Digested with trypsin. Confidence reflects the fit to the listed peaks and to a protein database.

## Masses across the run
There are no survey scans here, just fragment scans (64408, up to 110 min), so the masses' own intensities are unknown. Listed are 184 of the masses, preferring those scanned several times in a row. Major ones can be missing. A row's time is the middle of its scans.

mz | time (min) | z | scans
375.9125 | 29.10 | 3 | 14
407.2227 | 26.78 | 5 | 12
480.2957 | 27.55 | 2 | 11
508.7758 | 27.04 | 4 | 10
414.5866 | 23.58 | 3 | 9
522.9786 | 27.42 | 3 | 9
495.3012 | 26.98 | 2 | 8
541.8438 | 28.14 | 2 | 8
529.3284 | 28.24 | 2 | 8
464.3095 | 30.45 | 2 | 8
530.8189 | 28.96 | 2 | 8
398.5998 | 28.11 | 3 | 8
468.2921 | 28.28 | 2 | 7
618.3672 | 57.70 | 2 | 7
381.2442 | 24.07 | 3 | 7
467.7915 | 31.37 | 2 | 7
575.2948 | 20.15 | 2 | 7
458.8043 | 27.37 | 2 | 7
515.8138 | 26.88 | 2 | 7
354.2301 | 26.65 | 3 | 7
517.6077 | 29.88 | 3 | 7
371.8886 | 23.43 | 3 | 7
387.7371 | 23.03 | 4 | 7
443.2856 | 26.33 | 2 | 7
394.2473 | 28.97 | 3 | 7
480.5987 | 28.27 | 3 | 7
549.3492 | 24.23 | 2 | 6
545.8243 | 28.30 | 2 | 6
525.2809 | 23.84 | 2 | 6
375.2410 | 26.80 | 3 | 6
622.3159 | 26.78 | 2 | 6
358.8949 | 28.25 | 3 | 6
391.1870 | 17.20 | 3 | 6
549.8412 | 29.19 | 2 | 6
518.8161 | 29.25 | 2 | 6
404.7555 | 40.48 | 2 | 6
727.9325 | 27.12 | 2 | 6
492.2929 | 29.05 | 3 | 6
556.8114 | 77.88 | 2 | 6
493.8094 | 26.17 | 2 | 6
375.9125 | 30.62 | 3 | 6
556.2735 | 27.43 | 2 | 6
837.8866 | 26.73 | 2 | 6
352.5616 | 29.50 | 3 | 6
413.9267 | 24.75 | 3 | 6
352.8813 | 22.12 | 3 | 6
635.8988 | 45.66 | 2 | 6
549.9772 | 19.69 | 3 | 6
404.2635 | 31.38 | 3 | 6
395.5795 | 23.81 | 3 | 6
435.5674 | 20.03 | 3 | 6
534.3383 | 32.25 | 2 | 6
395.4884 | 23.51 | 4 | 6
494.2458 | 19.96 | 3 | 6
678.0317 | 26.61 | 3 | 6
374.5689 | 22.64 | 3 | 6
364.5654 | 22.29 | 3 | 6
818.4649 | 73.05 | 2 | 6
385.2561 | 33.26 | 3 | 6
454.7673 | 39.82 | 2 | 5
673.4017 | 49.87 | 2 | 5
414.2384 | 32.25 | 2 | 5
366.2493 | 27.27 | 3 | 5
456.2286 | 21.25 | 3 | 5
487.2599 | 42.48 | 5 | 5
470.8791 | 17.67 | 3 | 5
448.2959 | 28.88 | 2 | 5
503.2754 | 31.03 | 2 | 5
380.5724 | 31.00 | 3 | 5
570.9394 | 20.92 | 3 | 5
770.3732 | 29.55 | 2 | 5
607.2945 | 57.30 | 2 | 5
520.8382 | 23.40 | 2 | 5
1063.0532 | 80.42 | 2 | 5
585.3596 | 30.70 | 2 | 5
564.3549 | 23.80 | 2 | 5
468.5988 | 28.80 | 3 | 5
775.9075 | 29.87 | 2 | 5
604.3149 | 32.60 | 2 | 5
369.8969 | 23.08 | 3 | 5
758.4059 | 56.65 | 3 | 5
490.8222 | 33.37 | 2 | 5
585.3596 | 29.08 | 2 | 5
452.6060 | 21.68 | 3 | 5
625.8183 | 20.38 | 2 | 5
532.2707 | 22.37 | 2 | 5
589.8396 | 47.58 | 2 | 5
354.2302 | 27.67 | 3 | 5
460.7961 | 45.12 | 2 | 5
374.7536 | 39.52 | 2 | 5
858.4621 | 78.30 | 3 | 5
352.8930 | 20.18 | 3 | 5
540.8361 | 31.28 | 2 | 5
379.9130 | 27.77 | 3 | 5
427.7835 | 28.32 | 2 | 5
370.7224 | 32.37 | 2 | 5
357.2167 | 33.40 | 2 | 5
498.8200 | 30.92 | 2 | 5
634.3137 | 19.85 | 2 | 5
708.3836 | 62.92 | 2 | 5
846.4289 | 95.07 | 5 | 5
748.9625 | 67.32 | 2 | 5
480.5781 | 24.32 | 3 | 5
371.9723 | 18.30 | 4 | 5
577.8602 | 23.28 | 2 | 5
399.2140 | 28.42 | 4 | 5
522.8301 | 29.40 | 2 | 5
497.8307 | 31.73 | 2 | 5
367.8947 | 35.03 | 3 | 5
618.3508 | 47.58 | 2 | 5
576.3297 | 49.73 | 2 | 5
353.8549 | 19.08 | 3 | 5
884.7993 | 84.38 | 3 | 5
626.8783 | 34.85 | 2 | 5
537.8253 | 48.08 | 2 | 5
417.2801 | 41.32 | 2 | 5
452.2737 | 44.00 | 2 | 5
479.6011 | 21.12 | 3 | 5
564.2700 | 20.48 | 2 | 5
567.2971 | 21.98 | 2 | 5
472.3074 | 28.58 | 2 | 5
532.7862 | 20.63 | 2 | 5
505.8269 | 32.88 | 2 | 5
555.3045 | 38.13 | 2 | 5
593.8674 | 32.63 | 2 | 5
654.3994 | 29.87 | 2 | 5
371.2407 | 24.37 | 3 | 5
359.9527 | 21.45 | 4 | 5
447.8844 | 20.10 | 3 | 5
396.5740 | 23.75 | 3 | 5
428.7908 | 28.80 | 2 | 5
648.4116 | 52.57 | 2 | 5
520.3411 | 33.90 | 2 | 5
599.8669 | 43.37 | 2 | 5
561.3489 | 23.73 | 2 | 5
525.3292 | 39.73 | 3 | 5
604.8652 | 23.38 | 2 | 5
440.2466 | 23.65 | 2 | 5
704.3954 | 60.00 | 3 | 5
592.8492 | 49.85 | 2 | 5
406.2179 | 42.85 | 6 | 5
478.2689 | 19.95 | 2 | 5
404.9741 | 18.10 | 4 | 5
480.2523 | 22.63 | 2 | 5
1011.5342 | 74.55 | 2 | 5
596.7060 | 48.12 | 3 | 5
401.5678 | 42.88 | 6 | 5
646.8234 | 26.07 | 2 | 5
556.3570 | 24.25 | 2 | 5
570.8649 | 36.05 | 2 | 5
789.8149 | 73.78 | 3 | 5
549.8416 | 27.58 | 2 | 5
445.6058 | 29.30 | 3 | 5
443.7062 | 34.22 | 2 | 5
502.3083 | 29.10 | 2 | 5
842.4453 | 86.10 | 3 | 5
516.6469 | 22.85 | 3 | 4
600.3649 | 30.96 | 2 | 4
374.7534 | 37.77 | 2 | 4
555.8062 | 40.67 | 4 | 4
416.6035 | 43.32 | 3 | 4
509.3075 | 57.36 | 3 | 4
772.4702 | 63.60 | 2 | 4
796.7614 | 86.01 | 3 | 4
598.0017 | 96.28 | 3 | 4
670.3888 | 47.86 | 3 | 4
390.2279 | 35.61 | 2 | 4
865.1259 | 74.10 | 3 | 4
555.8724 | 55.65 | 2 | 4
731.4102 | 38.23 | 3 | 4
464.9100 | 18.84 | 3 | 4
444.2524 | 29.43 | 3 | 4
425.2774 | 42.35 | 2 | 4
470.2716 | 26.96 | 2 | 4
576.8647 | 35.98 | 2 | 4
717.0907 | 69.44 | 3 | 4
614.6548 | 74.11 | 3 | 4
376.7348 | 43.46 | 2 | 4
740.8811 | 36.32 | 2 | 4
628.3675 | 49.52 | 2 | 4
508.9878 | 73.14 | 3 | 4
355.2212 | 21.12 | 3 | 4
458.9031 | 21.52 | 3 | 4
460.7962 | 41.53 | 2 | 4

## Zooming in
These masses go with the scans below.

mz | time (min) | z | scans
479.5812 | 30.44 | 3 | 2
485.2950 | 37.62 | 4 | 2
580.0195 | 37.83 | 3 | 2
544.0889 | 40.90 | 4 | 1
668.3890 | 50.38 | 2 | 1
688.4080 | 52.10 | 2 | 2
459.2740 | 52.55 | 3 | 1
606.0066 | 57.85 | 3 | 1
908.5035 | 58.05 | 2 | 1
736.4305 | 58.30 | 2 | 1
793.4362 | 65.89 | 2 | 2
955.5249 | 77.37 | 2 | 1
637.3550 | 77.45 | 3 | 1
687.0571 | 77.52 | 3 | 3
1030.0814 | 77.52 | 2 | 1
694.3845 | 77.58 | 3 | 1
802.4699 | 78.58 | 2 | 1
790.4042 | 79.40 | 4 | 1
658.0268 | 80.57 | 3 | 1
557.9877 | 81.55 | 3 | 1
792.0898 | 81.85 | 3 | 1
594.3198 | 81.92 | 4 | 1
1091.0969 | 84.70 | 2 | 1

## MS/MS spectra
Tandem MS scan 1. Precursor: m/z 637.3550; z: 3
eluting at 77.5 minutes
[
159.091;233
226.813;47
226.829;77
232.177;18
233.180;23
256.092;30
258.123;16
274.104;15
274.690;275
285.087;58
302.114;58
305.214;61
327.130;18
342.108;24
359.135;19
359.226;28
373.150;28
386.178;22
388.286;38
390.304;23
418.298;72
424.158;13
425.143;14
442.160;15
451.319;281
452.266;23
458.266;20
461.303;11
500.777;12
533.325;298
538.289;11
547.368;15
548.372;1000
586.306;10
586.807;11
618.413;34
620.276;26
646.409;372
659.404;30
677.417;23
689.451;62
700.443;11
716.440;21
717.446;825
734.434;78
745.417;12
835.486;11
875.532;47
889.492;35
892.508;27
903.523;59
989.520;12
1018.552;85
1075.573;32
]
Candidate: [TMTpro]-LDLAWDGTGEPK[TMTpro]
Confidence in the match: 0.99
Ion assignments: 159.091 [immonium W], 256.092 [internal-DGT-H2O], 258.123 [internal-AW], 274.104 [internal-DGT], 274.690 [y2++], 302.114 [internal-WD], 305.214 [intact tag], 359.135 [internal-WDG], 373.150 [internal-AWD], 390.304 [a1+], 418.298 [b1+], 451.319 [y1+], 533.325 [b2+], 548.372 [y2+], 618.413 [a3+], 646.409 [b3+], 659.404 [y3-H2O+], 677.417 [y3+], 689.451 [a4+], 717.446 [b4+], 734.434 [y4+], 835.486 [y5+], 875.532 [a5+], 892.508 [y6+], 903.523 [b5+], 989.520 [y7-H2O+], 1018.552 [b6+], 1075.573 [b7+]

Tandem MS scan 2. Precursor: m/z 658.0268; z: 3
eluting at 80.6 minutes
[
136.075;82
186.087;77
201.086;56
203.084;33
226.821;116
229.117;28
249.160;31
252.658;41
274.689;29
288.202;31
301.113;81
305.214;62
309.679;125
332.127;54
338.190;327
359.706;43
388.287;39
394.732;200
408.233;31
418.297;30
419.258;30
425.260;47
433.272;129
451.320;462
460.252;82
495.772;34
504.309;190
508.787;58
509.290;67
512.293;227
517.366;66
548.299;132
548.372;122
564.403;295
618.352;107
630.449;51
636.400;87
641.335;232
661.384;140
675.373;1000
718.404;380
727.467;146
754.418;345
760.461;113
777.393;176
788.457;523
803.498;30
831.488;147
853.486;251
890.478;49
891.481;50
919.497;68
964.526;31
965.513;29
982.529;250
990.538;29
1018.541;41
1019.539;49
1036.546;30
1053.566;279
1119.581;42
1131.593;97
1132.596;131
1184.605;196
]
Candidate: [TMTpro]-GAANGLMAEVLESHIR
Confidence in the match: 0.99
Ion assignments: 186.087 [internal-AN], 201.086 [internal-AE], 203.084 [internal-MA], 229.117 [internal-EV], 288.202 [y2+], 305.214 [intact tag], 332.127 [internal-MAE], 408.233 [y3-NH3+], 425.260 [y3+], 433.272 [b2+], 504.309 [b3+], 512.293 [y4+], 618.352 [b4+], 641.335 [y5+], 675.373 [b5+], 754.418 [y6+], 760.461 [a6+], 788.457 [b6+], 853.486 [y7+], 890.478 [b15-H2O++], 919.497 [b7+], 964.526 [y8-H2O+], 982.529 [y8+], 990.538 [b8+], 1036.546 [y9-NH3+], 1053.566 [y9+], 1119.581 [b9+], 1184.605 [y10+]
Further peaks fit a co-eluting peptide: [TMTpro]-NELGINADLYLK[TMTpro] (3+, m/z 657.72): 451.320 [y1+], 548.299 [b2+], 564.403 [y2+], 661.384 [b3+], 718.404 [b4+], 727.467 [y3+], 831.488 [b5+], 1131.593 [b8+]

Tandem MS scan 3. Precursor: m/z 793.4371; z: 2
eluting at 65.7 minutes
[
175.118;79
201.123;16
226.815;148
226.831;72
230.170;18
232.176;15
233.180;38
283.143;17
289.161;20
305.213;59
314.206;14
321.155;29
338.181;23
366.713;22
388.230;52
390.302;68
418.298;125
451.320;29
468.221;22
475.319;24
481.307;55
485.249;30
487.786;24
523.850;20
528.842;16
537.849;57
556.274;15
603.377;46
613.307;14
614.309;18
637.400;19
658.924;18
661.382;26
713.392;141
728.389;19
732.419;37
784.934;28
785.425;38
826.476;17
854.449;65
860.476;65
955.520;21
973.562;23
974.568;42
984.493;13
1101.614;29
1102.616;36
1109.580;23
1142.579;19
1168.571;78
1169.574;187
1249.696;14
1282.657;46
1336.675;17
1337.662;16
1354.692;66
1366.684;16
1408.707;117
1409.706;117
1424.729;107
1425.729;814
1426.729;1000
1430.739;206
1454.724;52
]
Candidate: [TMTpro]-IGQEQLQFYR
Confidence in the match: 0.99
Ion assignments: 175.118 [y1+], 305.213 [intact tag], 321.155 [y2-NH3+], 338.181 [y2+], 390.302 [a1+], 418.298 [b1+], 468.221 [y3-NH3+], 475.319 [b2+], 485.249 [y3+], 556.274 [y8++], 603.377 [b3+], 613.307 [y4+], 732.419 [b4+], 854.449 [y6+], 860.476 [b5+], 973.562 [b6+], 1101.614 [b7+], 1102.616 [b7+ 13C], 1168.571 [y9+]

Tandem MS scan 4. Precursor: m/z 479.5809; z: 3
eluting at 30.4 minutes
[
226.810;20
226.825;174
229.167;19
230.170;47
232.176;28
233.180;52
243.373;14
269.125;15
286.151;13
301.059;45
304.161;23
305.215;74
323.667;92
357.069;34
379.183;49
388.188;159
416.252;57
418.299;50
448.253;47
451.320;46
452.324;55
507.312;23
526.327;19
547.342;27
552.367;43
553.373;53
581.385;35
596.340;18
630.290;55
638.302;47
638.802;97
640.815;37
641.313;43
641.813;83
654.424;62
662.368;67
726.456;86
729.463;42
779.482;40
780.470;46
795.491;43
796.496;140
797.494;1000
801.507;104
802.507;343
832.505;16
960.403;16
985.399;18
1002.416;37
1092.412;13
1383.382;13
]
Candidate: [TMTpro]-IEDEGERER
Confidence in the match: 0.90
Ion assignments: 286.151 [y2-H2O+], 304.161 [y2+], 305.215 [intact tag], 323.667 [y5++], 379.183 [y6-H2O++], 388.188 [y6++], 418.299 [b1+], 547.342 [b2+], 662.368 [b3+], 1002.416 [y8-NH3+]

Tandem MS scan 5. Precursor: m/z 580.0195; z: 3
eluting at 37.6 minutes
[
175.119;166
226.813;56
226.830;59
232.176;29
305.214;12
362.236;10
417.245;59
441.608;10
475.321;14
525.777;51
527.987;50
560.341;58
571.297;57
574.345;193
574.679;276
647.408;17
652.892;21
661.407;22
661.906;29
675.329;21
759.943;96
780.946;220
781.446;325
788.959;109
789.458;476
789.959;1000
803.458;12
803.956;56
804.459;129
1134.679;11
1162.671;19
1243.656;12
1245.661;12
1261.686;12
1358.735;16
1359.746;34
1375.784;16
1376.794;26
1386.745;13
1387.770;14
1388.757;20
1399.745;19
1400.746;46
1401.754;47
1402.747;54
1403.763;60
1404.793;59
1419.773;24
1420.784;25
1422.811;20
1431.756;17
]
Candidate: [TMTpro]-GIK[TMTpro]REEIER
Confidence in the match: 0.90
Ion assignments: 175.119 [y1+], 305.214 [intact tag], 362.236 [b1+], 417.245 [y3+], 475.321 [b2+], 574.345 [prec-NH3+++], 574.679 [prec-NH3+++ 13C], 652.892 [b6-NH3++], 661.407 [b6++], 661.906 [b6++ 13C], 675.329 [y5+]

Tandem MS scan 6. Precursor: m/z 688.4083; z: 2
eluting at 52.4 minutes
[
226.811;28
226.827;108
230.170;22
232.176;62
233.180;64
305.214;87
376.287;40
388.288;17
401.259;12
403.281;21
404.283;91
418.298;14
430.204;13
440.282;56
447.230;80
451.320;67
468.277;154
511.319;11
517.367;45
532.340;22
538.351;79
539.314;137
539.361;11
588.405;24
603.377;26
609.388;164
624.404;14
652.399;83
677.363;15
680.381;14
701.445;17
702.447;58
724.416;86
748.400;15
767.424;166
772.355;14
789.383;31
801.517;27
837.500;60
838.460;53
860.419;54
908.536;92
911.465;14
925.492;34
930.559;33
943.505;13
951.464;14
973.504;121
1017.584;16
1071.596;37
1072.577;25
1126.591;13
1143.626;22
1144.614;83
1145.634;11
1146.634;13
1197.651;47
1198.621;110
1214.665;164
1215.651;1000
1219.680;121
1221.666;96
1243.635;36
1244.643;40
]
Candidate: [TMTpro]-YAIDASK[TMTpro]
Confidence in the match: 0.99
Ion assignments: 305.214 [intact tag], 440.282 [a1+], 451.320 [y1+], 468.277 [b1+], 511.319 [a2+], 538.351 [y2+], 539.314 [b2+], 609.388 [y3+], 624.404 [a3+], 652.399 [b3+], 724.416 [y4+], 767.424 [b4+], 837.500 [y5+], 838.460 [b5+], 908.536 [y6+], 925.492 [b6+]

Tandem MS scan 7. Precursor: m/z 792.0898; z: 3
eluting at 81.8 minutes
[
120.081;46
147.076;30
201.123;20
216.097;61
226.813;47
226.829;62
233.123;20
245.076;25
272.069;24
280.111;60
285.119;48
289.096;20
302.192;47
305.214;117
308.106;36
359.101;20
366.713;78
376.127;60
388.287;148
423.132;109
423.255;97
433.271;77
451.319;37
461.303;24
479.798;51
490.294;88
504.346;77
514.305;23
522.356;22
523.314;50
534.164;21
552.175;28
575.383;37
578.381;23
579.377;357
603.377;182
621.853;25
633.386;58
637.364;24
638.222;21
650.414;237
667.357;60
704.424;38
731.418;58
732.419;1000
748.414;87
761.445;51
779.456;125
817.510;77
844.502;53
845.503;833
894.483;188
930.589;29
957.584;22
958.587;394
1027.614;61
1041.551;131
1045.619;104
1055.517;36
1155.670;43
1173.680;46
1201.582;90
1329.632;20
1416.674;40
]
Candidate: [TMTpro]-QGLEIISQC[Carbamidomethyl]FDEAK[TMTpro]Q
Confidence in the match: 0.99
Ion assignments: 120.081 [immonium F], 147.076 [y1+], 201.123 [internal-IS], 216.097 [internal-SQ], 245.076 [internal-DE], 280.111 [internal-C[Carbamidomethyl]F-CO], 289.096 [internal-QC[Carbamidomethyl]], 305.214 [intact tag], 308.106 [internal-C[Carbamidomethyl]F], 376.127 [internal-SQC[Carbamidomethyl]], 423.132 [internal-C[Carbamidomethyl]FD], 433.271 [b1+], 490.294 [b2+], 504.346 [internal-AK[TMTpro]], 552.175 [internal-C[Carbamidomethyl]FDE], 575.383 [a3+], 579.377 [y2+], 603.377 [b3+], 633.386 [y3-NH3+], 650.414 [y3+], 704.424 [a4+], 732.419 [b4+], 748.414 [internal-DEAK[TMTpro]], 761.445 [y4-H2O+], 779.456 [y4+], 817.510 [a5+], 845.503 [b5+], 894.483 [y5+], 930.589 [a6+], 958.587 [b6+], 1027.614 [b7-H2O+], 1041.551 [y6+], 1045.619 [b7+], 1155.670 [b8-H2O+], 1173.680 [b8+], 1201.582 [y7+], 1329.632 [y8+], 1416.674 [y9+]

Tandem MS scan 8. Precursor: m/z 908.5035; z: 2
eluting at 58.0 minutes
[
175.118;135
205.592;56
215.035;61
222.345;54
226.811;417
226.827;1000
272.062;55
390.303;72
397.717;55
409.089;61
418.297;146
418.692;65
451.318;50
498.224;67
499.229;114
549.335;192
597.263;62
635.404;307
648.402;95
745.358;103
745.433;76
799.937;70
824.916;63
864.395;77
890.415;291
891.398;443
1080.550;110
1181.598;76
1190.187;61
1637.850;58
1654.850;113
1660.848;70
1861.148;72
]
Candidate: [TMTpro]-IMVSSEETPSK[TMTpro]
Confidence in the match: 0.99
Ion assignments: 390.303 [a1+], 418.297 [b1+], 451.318 [y1+], 549.335 [b2+], 635.404 [y3+], 648.402 [b3+], 1080.550 [b7+], 1181.598 [b8+]

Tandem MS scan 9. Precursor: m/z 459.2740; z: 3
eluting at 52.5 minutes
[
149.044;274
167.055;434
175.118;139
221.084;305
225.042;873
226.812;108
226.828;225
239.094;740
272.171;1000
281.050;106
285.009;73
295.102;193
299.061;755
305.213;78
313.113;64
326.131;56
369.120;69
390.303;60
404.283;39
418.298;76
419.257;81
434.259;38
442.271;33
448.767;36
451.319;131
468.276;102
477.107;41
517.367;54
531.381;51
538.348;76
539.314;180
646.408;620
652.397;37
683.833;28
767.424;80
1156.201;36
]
Same neutral mass as scan 6, at another charge and at about the same time. Recurring here: that scan's b1+, b2+, b3+, b4+, y1+ and y2+.
Candidate: [TMTpro]-YAIDASK[TMTpro]
Confidence in the match: 0.90
Ion assignments: 305.213 [intact tag], 419.257 [y5++], 451.319 [y1+], 468.276 [b1+], 538.348 [y2+], 539.314 [b2+], 652.397 [b3+], 767.424 [b4+]

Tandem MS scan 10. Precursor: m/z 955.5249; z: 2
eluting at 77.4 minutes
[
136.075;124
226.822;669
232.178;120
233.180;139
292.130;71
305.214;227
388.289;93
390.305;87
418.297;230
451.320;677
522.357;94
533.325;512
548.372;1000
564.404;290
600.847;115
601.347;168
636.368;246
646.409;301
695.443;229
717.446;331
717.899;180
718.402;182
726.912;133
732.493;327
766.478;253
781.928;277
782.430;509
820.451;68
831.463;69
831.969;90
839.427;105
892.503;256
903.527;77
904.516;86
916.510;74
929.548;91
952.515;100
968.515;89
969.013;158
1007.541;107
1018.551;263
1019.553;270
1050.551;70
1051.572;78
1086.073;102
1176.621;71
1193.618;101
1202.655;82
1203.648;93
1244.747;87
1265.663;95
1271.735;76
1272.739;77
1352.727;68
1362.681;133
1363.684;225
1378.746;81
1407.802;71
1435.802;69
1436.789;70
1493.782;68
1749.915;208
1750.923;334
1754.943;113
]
The same neutral mass as scan 1, at another charge and at about the same time. Recurring here: that scan's b2+, b3+, b4+, b5+, b6+, y1+, y2+ and y6+.
Candidate: [TMTpro]-LDLAWDGTGEPK[TMTpro]
Confidence in the match: 0.99
Ion assignments: 305.214 [intact tag], 390.305 [a1+], 418.297 [b1+], 451.320 [y1+], 533.325 [b2+], 548.372 [y2+], 646.409 [b3+], 717.446 [b4+], 892.503 [y6+], 903.527 [b5+], 1007.541 [y7+], 1018.551 [b6+], 1019.553 [b6+ 13C], 1176.621 [b8+], 1193.618 [y8+], 1362.681 [b10+]
Further peaks fit a co-eluting peptide: [TMTpro]-ERTELPIGAYQVSGEYAMIK[TMTpro] (3+, m/z 955.19): 564.404 [y2+], 695.443 [y3+], 766.478 [y4+], 820.451 [b4+], 929.548 [y5+], 1271.735 [b9+]

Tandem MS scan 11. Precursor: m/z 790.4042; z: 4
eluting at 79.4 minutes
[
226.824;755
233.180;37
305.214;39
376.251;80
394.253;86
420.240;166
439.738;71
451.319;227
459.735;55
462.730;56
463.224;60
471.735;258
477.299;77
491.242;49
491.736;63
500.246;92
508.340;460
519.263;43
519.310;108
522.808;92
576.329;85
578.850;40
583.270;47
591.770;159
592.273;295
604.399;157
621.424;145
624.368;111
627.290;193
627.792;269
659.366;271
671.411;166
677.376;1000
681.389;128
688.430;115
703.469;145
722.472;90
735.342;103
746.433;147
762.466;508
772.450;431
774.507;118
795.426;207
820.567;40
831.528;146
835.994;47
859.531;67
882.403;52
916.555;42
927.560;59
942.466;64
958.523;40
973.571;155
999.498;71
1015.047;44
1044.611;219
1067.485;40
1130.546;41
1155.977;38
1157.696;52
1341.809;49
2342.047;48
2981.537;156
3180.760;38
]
Candidate: [TMTpro]-ATFGNM[Oxidation]GMNDEETVALIAGGHTLGK[TMTpro]
Confidence in the match: 0.99
Ion assignments: 305.214 [intact tag], 376.251 [b1+], 451.319 [y1+], 477.299 [b2+], 508.340 [y2+], 522.808 [y8++], 604.399 [y3-NH3+], 621.424 [y3+], 624.368 [b3+], 671.411 [y11++], 681.389 [b4+], 722.472 [y4+], 762.466 [y13-H2O++], 795.426 [b5+], 835.994 [y14++], 859.531 [y5+], 916.555 [y6+], 942.466 [b6+], 973.571 [y7+], 1015.047 [y17++], 1044.611 [y8+], 1157.696 [y9+], 1341.809 [y11+]

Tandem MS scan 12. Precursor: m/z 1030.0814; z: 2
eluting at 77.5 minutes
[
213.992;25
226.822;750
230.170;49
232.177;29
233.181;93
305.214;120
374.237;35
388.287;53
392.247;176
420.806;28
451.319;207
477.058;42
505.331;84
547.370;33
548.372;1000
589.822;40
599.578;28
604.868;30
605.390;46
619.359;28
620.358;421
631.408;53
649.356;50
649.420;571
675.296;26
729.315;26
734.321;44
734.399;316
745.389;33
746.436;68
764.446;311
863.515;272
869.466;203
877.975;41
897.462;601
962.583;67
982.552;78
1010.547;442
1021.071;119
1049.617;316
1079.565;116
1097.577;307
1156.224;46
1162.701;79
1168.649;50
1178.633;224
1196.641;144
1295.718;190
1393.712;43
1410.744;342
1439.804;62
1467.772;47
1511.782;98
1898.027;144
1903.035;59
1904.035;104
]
Candidate: [TMTpro]-SLDNYISVVDTPK[TMTpro]
Confidence in the match: 0.99
Ion assignments: 305.214 [intact tag], 392.247 [b1+], 451.319 [y1+], 505.331 [b2+], 548.372 [y2+], 620.358 [b3+], 631.408 [y3-H2O+], 649.420 [y3+], 734.399 [b4+], 746.436 [y4-H2O+], 764.446 [y4+], 863.515 [y5+], 869.466 [a5+], 897.462 [b5+], 962.583 [y6+], 982.552 [a6+], 1010.547 [b6+], 1021.071 [prec-H2O++], 1049.617 [y7+], 1079.565 [b7-H2O+], 1097.577 [b7+], 1162.701 [y8+], 1168.649 [a8+], 1178.633 [b8-H2O+], 1196.641 [b8+], 1295.718 [b9+], 1393.712 [b10-NH3+], 1410.744 [b10+], 1439.804 [y10+], 1511.782 [b11+]

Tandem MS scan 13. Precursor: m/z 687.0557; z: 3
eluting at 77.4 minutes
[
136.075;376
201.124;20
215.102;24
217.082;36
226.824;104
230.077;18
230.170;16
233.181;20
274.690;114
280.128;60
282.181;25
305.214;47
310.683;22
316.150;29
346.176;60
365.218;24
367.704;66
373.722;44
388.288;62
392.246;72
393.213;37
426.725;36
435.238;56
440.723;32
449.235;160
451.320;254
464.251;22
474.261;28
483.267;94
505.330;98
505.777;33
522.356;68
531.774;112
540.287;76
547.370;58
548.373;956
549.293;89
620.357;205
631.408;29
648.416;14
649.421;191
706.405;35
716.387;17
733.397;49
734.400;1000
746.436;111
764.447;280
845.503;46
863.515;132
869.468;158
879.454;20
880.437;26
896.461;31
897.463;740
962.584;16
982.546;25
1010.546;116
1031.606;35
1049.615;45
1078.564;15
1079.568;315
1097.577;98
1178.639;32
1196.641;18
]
The same neutral mass as scan 12, at another charge and at about the same time. The peaks in common include that scan's b8+, y1+, y2+, y3+, y4+, y5+, y6+ and y7+.
Candidate: [TMTpro]-SLDNYISVVDTPK[TMTpro]
Confidence in the match: 0.99
Ion assignments: 136.075 [immonium Y], 201.124 [internal-IS], 215.102 [internal-VD], 217.082 [internal-DT], 230.077 [internal-DN], 274.690 [y2++], 305.214 [intact tag], 316.150 [internal-VDT], 373.722 [y4-H2O++], 392.246 [b1+], 451.320 [y1+], 505.330 [b2+], 548.373 [y2+], 620.357 [b3+], 631.408 [y3-H2O+], 649.421 [y3+], 706.405 [a4+], 716.387 [b4-H2O+], 734.400 [b4+], 746.436 [y4-H2O+], 764.447 [y4+], 845.503 [y5-H2O+], 863.515 [y5+], 869.468 [a5+], 879.454 [b5-H2O+], 880.437 [b5-NH3+], 897.463 [b5+], 962.584 [y6+], 982.546 [a6+], 1010.546 [b6+], 1031.606 [y7-H2O+], 1049.615 [y7+], 1079.568 [b7-H2O+], 1097.577 [b7+], 1178.639 [b8-H2O+], 1196.641 [b8+]

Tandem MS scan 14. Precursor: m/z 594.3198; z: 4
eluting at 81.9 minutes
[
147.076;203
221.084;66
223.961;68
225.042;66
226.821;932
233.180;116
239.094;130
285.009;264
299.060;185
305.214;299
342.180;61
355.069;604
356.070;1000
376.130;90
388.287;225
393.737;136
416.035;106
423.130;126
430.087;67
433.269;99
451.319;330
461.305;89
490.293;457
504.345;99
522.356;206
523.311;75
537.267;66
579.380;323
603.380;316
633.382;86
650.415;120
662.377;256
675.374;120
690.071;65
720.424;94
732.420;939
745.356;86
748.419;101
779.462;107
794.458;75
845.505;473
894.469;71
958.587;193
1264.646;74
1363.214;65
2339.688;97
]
Same neutral mass as scan 7, at another charge and at about the same time. Shared peaks include that scan's b3+, b4+, b5+, b6+, y1+, y2+, y3+ and y4+.
Candidate: [TMTpro]-QGLEIISQC[Carbamidomethyl]FDEAK[TMTpro]Q
Confidence in the match: 0.99
Ion assignments: 147.076 [y1+], 305.214 [intact tag], 376.130 [internal-SQC[Carbamidomethyl]], 423.130 [internal-C[Carbamidomethyl]FD], 433.269 [b1+], 490.293 [b2+], 579.380 [y2+], 603.380 [b3+], 633.382 [y3-NH3+], 650.415 [y3+], 732.420 [b4+], 748.419 [internal-DEAK[TMTpro]], 779.462 [y4+], 845.505 [b5+], 958.587 [b6+]

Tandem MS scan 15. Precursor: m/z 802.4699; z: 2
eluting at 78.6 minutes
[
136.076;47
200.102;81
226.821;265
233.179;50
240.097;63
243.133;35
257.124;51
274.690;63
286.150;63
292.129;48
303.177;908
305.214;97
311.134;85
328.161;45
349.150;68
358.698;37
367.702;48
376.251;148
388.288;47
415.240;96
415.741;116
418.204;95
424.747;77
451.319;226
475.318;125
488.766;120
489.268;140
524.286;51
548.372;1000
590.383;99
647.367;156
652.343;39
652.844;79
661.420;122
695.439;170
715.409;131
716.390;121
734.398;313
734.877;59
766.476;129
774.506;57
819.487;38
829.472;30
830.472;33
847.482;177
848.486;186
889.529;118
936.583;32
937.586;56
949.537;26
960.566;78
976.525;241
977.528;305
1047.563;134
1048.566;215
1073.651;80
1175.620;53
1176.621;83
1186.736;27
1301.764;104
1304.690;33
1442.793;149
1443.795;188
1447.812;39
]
Candidate: [TMTpro]-TALAIDAIIN[Deamidated]QR
Confidence in the match: 0.98
Ion assignments: 286.150 [y2-NH3+], 303.177 [y2+], 305.214 [intact tag], 418.204 [y3+], 590.383 [b3+], 661.420 [b4+], 715.409 [y6+], 774.506 [b5+], 889.529 [b6+], 960.566 [b7+], 1073.651 [b8+], 1186.736 [b9+], 1301.764 [b10+]

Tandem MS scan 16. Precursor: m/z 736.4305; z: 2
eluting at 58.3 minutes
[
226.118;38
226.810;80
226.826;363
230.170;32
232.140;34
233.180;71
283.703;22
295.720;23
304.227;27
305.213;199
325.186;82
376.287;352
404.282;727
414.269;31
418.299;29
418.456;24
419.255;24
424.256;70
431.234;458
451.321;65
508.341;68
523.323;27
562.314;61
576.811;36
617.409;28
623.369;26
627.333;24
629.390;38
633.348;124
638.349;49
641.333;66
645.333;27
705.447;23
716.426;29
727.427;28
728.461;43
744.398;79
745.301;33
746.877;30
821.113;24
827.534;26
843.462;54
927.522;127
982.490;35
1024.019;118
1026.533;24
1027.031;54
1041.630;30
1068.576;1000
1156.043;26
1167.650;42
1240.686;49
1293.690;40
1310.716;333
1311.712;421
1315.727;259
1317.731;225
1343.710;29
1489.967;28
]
Candidate: [TMTpro]-VPQVVVDAQGR
Confidence in the match: 0.99
Ion assignments: 226.118 [internal-PQ], 232.140 [y2+], 305.213 [intact tag], 325.186 [internal-PQV], 376.287 [a1+], 404.282 [b1+], 424.256 [internal-PQVV], 431.234 [y4+], 523.323 [internal-PQVVV], 629.390 [b3+], 638.349 [internal-PQVVVD], 645.333 [y6+], 727.427 [prec-H2O++], 728.461 [b4+], 744.398 [y7+], 827.534 [b5+], 843.462 [y8+], 1041.630 [b7+], 1068.576 [y10+]

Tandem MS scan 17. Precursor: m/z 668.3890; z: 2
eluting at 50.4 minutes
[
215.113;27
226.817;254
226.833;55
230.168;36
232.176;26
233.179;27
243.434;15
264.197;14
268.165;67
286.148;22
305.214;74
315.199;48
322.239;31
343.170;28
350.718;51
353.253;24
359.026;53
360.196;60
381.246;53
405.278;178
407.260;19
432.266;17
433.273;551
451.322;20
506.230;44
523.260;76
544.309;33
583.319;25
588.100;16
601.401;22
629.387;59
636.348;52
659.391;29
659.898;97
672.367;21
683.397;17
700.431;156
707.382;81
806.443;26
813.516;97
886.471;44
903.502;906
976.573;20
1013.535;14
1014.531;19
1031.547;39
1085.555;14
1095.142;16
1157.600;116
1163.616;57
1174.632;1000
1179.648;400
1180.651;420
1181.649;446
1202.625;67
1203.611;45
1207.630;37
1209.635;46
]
Candidate: [TMTpro]-QPVAIYGAGR
Confidence in the match: 0.99
Ion assignments: 215.113 [y2-NH3+], 268.165 [internal-PVA], 286.148 [y3-NH3+], 305.214 [intact tag], 343.170 [y4-NH3+], 360.196 [y4+], 381.246 [internal-PVAI], 405.278 [a1+], 433.273 [b1+], 506.230 [y5-NH3+], 523.260 [y5+], 544.309 [internal-PVAIY], 601.401 [a3+], 629.387 [b3+], 636.348 [y6+], 659.391 [prec-H2O++], 683.397 [b4-NH3+], 700.431 [b4+], 707.382 [y7+], 806.443 [y8+], 813.516 [b5+], 886.471 [y9-NH3+], 903.502 [y9+], 976.573 [b6+]

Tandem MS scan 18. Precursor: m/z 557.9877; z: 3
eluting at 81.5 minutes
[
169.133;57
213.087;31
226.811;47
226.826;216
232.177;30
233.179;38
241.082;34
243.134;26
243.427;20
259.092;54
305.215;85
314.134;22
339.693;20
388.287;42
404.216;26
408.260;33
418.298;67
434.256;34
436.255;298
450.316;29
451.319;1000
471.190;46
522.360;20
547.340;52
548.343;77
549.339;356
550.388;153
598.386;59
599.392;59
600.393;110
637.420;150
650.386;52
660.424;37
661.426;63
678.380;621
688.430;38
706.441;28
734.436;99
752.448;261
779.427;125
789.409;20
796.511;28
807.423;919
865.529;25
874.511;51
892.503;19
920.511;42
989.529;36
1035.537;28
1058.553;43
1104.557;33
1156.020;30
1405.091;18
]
Candidate: no reliable match

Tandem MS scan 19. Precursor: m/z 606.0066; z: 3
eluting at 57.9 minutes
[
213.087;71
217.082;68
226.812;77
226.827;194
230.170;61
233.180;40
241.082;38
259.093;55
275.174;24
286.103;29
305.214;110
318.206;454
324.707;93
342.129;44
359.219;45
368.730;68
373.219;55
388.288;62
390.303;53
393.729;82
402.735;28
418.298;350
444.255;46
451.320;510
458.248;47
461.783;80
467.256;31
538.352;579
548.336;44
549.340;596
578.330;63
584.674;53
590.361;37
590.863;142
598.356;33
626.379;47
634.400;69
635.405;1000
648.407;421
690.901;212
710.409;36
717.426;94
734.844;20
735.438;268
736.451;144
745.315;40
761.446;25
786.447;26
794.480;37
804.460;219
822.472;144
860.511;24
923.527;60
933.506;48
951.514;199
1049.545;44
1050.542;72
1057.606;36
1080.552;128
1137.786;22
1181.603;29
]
The same neutral mass as scan 8, at another charge and at about the same time. The peaks in common include scan 8's b1+, b2+, b3+, b7+, b8+, y1+ and y3+.
Candidate: [TMTpro]-IMVSSEETPSK[TMTpro]
Confidence in the match: 0.99
Ion assignments: 217.082 [internal-SE], 241.082 [internal-EE-H2O], 259.093 [internal-EE], 305.214 [intact tag], 318.206 [y3++], 368.730 [y4++], 390.303 [a1+], 418.298 [b1+], 451.320 [y1+], 538.352 [y2+], 549.340 [b2+], 635.405 [y3+], 648.407 [b3+], 717.426 [b4-H2O+], 735.438 [b4+], 736.451 [y4+], 794.480 [a5+], 804.460 [b5-H2O+], 822.472 [b5+], 933.506 [b6-H2O+], 951.514 [b6+], 1080.552 [b7+], 1181.603 [b8+]

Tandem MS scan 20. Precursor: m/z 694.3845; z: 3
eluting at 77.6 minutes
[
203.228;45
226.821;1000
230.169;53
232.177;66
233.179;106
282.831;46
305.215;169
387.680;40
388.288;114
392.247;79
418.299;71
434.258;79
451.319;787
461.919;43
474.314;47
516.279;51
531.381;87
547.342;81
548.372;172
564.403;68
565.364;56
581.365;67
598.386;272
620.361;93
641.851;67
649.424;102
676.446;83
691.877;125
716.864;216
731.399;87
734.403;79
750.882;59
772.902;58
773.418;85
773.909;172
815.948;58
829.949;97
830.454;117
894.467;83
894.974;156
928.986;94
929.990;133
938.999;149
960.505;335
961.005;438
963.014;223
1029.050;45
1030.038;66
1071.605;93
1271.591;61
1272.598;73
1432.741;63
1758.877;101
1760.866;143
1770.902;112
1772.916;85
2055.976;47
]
Against scan 12, the neutral mass is about 21.98 Da heavier. The peaks in common include scan 12's b1+, b3+, b4+, y1+, y2+ and y3+. Shifted by that mass: that scan's b10+ to 1432.741, y7+ to 1071.605.
Candidate: [TMTpro]-SLDNYISVVDTPK[TMTpro] plus a sodium ion in place of a proton (+21.982 Da), site not determined
Confidence in the match: 0.90
Ion assignments: 305.215 [intact tag], 392.247 [b1+], 451.319 [y1+], 548.372 [y2+], 620.361 [b3+], 649.424 [y3+], 731.399 [y10++], 734.403 [b4+], 1071.605 [y7+], 1432.741 [b10+]

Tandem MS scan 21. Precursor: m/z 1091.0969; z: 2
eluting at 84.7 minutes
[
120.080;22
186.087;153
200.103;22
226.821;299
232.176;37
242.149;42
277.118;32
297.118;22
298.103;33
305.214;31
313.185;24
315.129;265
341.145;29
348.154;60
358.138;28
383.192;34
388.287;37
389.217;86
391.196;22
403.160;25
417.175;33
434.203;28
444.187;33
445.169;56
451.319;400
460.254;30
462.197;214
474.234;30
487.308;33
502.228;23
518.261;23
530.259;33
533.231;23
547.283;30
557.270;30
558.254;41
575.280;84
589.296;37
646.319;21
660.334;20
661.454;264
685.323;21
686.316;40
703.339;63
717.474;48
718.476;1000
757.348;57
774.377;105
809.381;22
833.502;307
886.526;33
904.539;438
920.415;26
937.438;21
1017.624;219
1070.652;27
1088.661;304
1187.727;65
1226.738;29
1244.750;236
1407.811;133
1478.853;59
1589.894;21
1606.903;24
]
Candidate: NAEFLQAYGVAIADGPLK[TMTpro]
Confidence in the match: 0.99
Ion assignments: 120.080 [immonium F], 186.087 [b2+], 200.103 [internal-QA], 242.149 [internal-LQ], 277.118 [internal-EF], 297.118 [b3-H2O+], 298.103 [b3-NH3+], 305.214 [intact tag], 313.185 [internal-LQA], 315.129 [b3+], 341.145 [internal-ADGP], 348.154 [internal-AEF], 383.192 [internal-DGPL], 389.217 [internal-FLQ], 391.196 [internal-AYGV], 434.203 [a4+], 444.187 [b4-H2O+], 445.169 [b4-NH3+], 451.319 [y1+], 460.254 [internal-FLQA], 462.197 [b4+], 518.261 [internal-EFLQ], 547.283 [a5+], 557.270 [b5-H2O+], 558.254 [b5-NH3+], 575.280 [b5+], 661.454 [y3+], 685.323 [b6-H2O+], 686.316 [b6-NH3+], 703.339 [b6+], 718.476 [y4+], 757.348 [b7-NH3+], 774.377 [b7+], 833.502 [y5+], 886.526 [y6-H2O+], 904.539 [y6+], 920.415 [b8-NH3+], 937.438 [b8+], 1017.624 [y7+], 1070.652 [y8-H2O+], 1088.661 [y8+], 1187.727 [y9+], 1226.738 [y10-H2O+], 1244.750 [y10+], 1407.811 [y11+], 1478.853 [y12+], 1589.894 [y13-NH3+], 1606.903 [y13+]

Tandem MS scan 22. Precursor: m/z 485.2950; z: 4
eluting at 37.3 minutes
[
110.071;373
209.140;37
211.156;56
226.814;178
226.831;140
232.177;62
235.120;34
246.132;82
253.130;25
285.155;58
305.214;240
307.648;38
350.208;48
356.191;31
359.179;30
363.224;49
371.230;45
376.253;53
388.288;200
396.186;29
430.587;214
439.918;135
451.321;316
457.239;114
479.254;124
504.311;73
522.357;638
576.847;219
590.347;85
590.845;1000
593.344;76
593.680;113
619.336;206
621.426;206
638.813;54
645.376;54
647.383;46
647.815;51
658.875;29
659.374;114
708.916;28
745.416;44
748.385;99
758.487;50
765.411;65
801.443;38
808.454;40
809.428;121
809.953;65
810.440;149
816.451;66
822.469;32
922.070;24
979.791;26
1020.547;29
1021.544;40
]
Candidate: [TMTpro]-AAGDEK[TMTpro]HVAK[TMTpro]
Confidence in the match: 0.99
Ion assignments: 110.071 [immonium H], 305.214 [intact tag], 371.230 [y4-NH3++], 376.253 [b1+], 439.918 [b7+++], 451.321 [y1+], 504.311 [b3+], 522.357 [y2+], 590.845 [b6++], 619.336 [b4+], 621.426 [y3+], 659.374 [b7++], 708.916 [b8++], 748.385 [b5+], 758.487 [y4+]

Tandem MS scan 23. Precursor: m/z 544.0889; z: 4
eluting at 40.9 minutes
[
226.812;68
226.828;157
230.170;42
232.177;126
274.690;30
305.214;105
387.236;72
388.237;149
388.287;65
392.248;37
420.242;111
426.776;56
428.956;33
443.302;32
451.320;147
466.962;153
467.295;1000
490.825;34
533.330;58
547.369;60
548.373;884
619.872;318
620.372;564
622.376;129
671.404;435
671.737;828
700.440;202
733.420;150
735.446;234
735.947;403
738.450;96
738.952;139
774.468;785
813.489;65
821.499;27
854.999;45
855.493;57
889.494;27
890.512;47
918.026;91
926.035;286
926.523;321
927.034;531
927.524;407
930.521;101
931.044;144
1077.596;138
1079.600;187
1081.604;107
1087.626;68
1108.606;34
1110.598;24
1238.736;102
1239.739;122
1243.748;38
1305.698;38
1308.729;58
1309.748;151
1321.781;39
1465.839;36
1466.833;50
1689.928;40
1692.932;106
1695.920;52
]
Candidate: [TMTpro]-DK[TMTpro]K[TMTpro]DPEPK[TMTpro]
Confidence in the match: 0.99
Ion assignments: 274.690 [y2++], 305.214 [intact tag], 392.248 [a1+], 420.242 [b1+], 426.776 [b2++], 428.956 [b3+++], 451.320 [y1+], 467.295 [b4+++], 548.373 [y2+], 700.440 [b4++], 774.468 [y4+], 813.489 [b6++], 889.494 [y5+]

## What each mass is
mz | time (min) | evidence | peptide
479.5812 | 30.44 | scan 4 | [TMTpro]-IEDEGERER
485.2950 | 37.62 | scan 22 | [TMTpro]-AAGDEK[TMTpro]HVAK[TMTpro]
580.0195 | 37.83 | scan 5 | [TMTpro]-GIK[TMTpro]REEIER
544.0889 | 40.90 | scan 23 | [TMTpro]-DK[TMTpro]K[TMTpro]DPEPK[TMTpro]
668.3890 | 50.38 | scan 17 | [TMTpro]-QPVAIYGAGR
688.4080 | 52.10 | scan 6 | [TMTpro]-YAIDASK[TMTpro]
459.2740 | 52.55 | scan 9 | [TMTpro]-YAIDASK[TMTpro]
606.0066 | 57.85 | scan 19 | [TMTpro]-IMVSSEETPSK[TMTpro]
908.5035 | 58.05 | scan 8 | [TMTpro]-IMVSSEETPSK[TMTpro]
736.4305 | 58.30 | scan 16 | [TMTpro]-VPQVVVDAQGR
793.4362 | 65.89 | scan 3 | [TMTpro]-IGQEQLQFYR
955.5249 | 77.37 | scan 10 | [TMTpro]-LDLAWDGTGEPK[TMTpro]
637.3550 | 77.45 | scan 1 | [TMTpro]-LDLAWDGTGEPK[TMTpro]
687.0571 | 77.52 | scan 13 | [TMTpro]-SLDNYISVVDTPK[TMTpro]
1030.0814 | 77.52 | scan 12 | [TMTpro]-SLDNYISVVDTPK[TMTpro]
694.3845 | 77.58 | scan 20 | [TMTpro]-SLDNYISVVDTPK[TMTpro] + a sodium ion in place of a proton (+21.982 Da) (site open)
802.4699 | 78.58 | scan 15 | [TMTpro]-TALAIDAIIN[Deamidated]QR
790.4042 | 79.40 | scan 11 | [TMTpro]-ATFGNM[Oxidation]GMNDEETVALIAGGHTLGK[TMTpro]
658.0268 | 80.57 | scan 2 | [TMTpro]-GAANGLMAEVLESHIR
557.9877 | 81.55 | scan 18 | unknown
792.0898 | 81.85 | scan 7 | [TMTpro]-QGLEIISQC[Carbamidomethyl]FDEAK[TMTpro]Q
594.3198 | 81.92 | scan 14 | [TMTpro]-QGLEIISQC[Carbamidomethyl]FDEAK[TMTpro]Q
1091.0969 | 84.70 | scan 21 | NAEFLQAYGVAIADGPLK[TMTpro]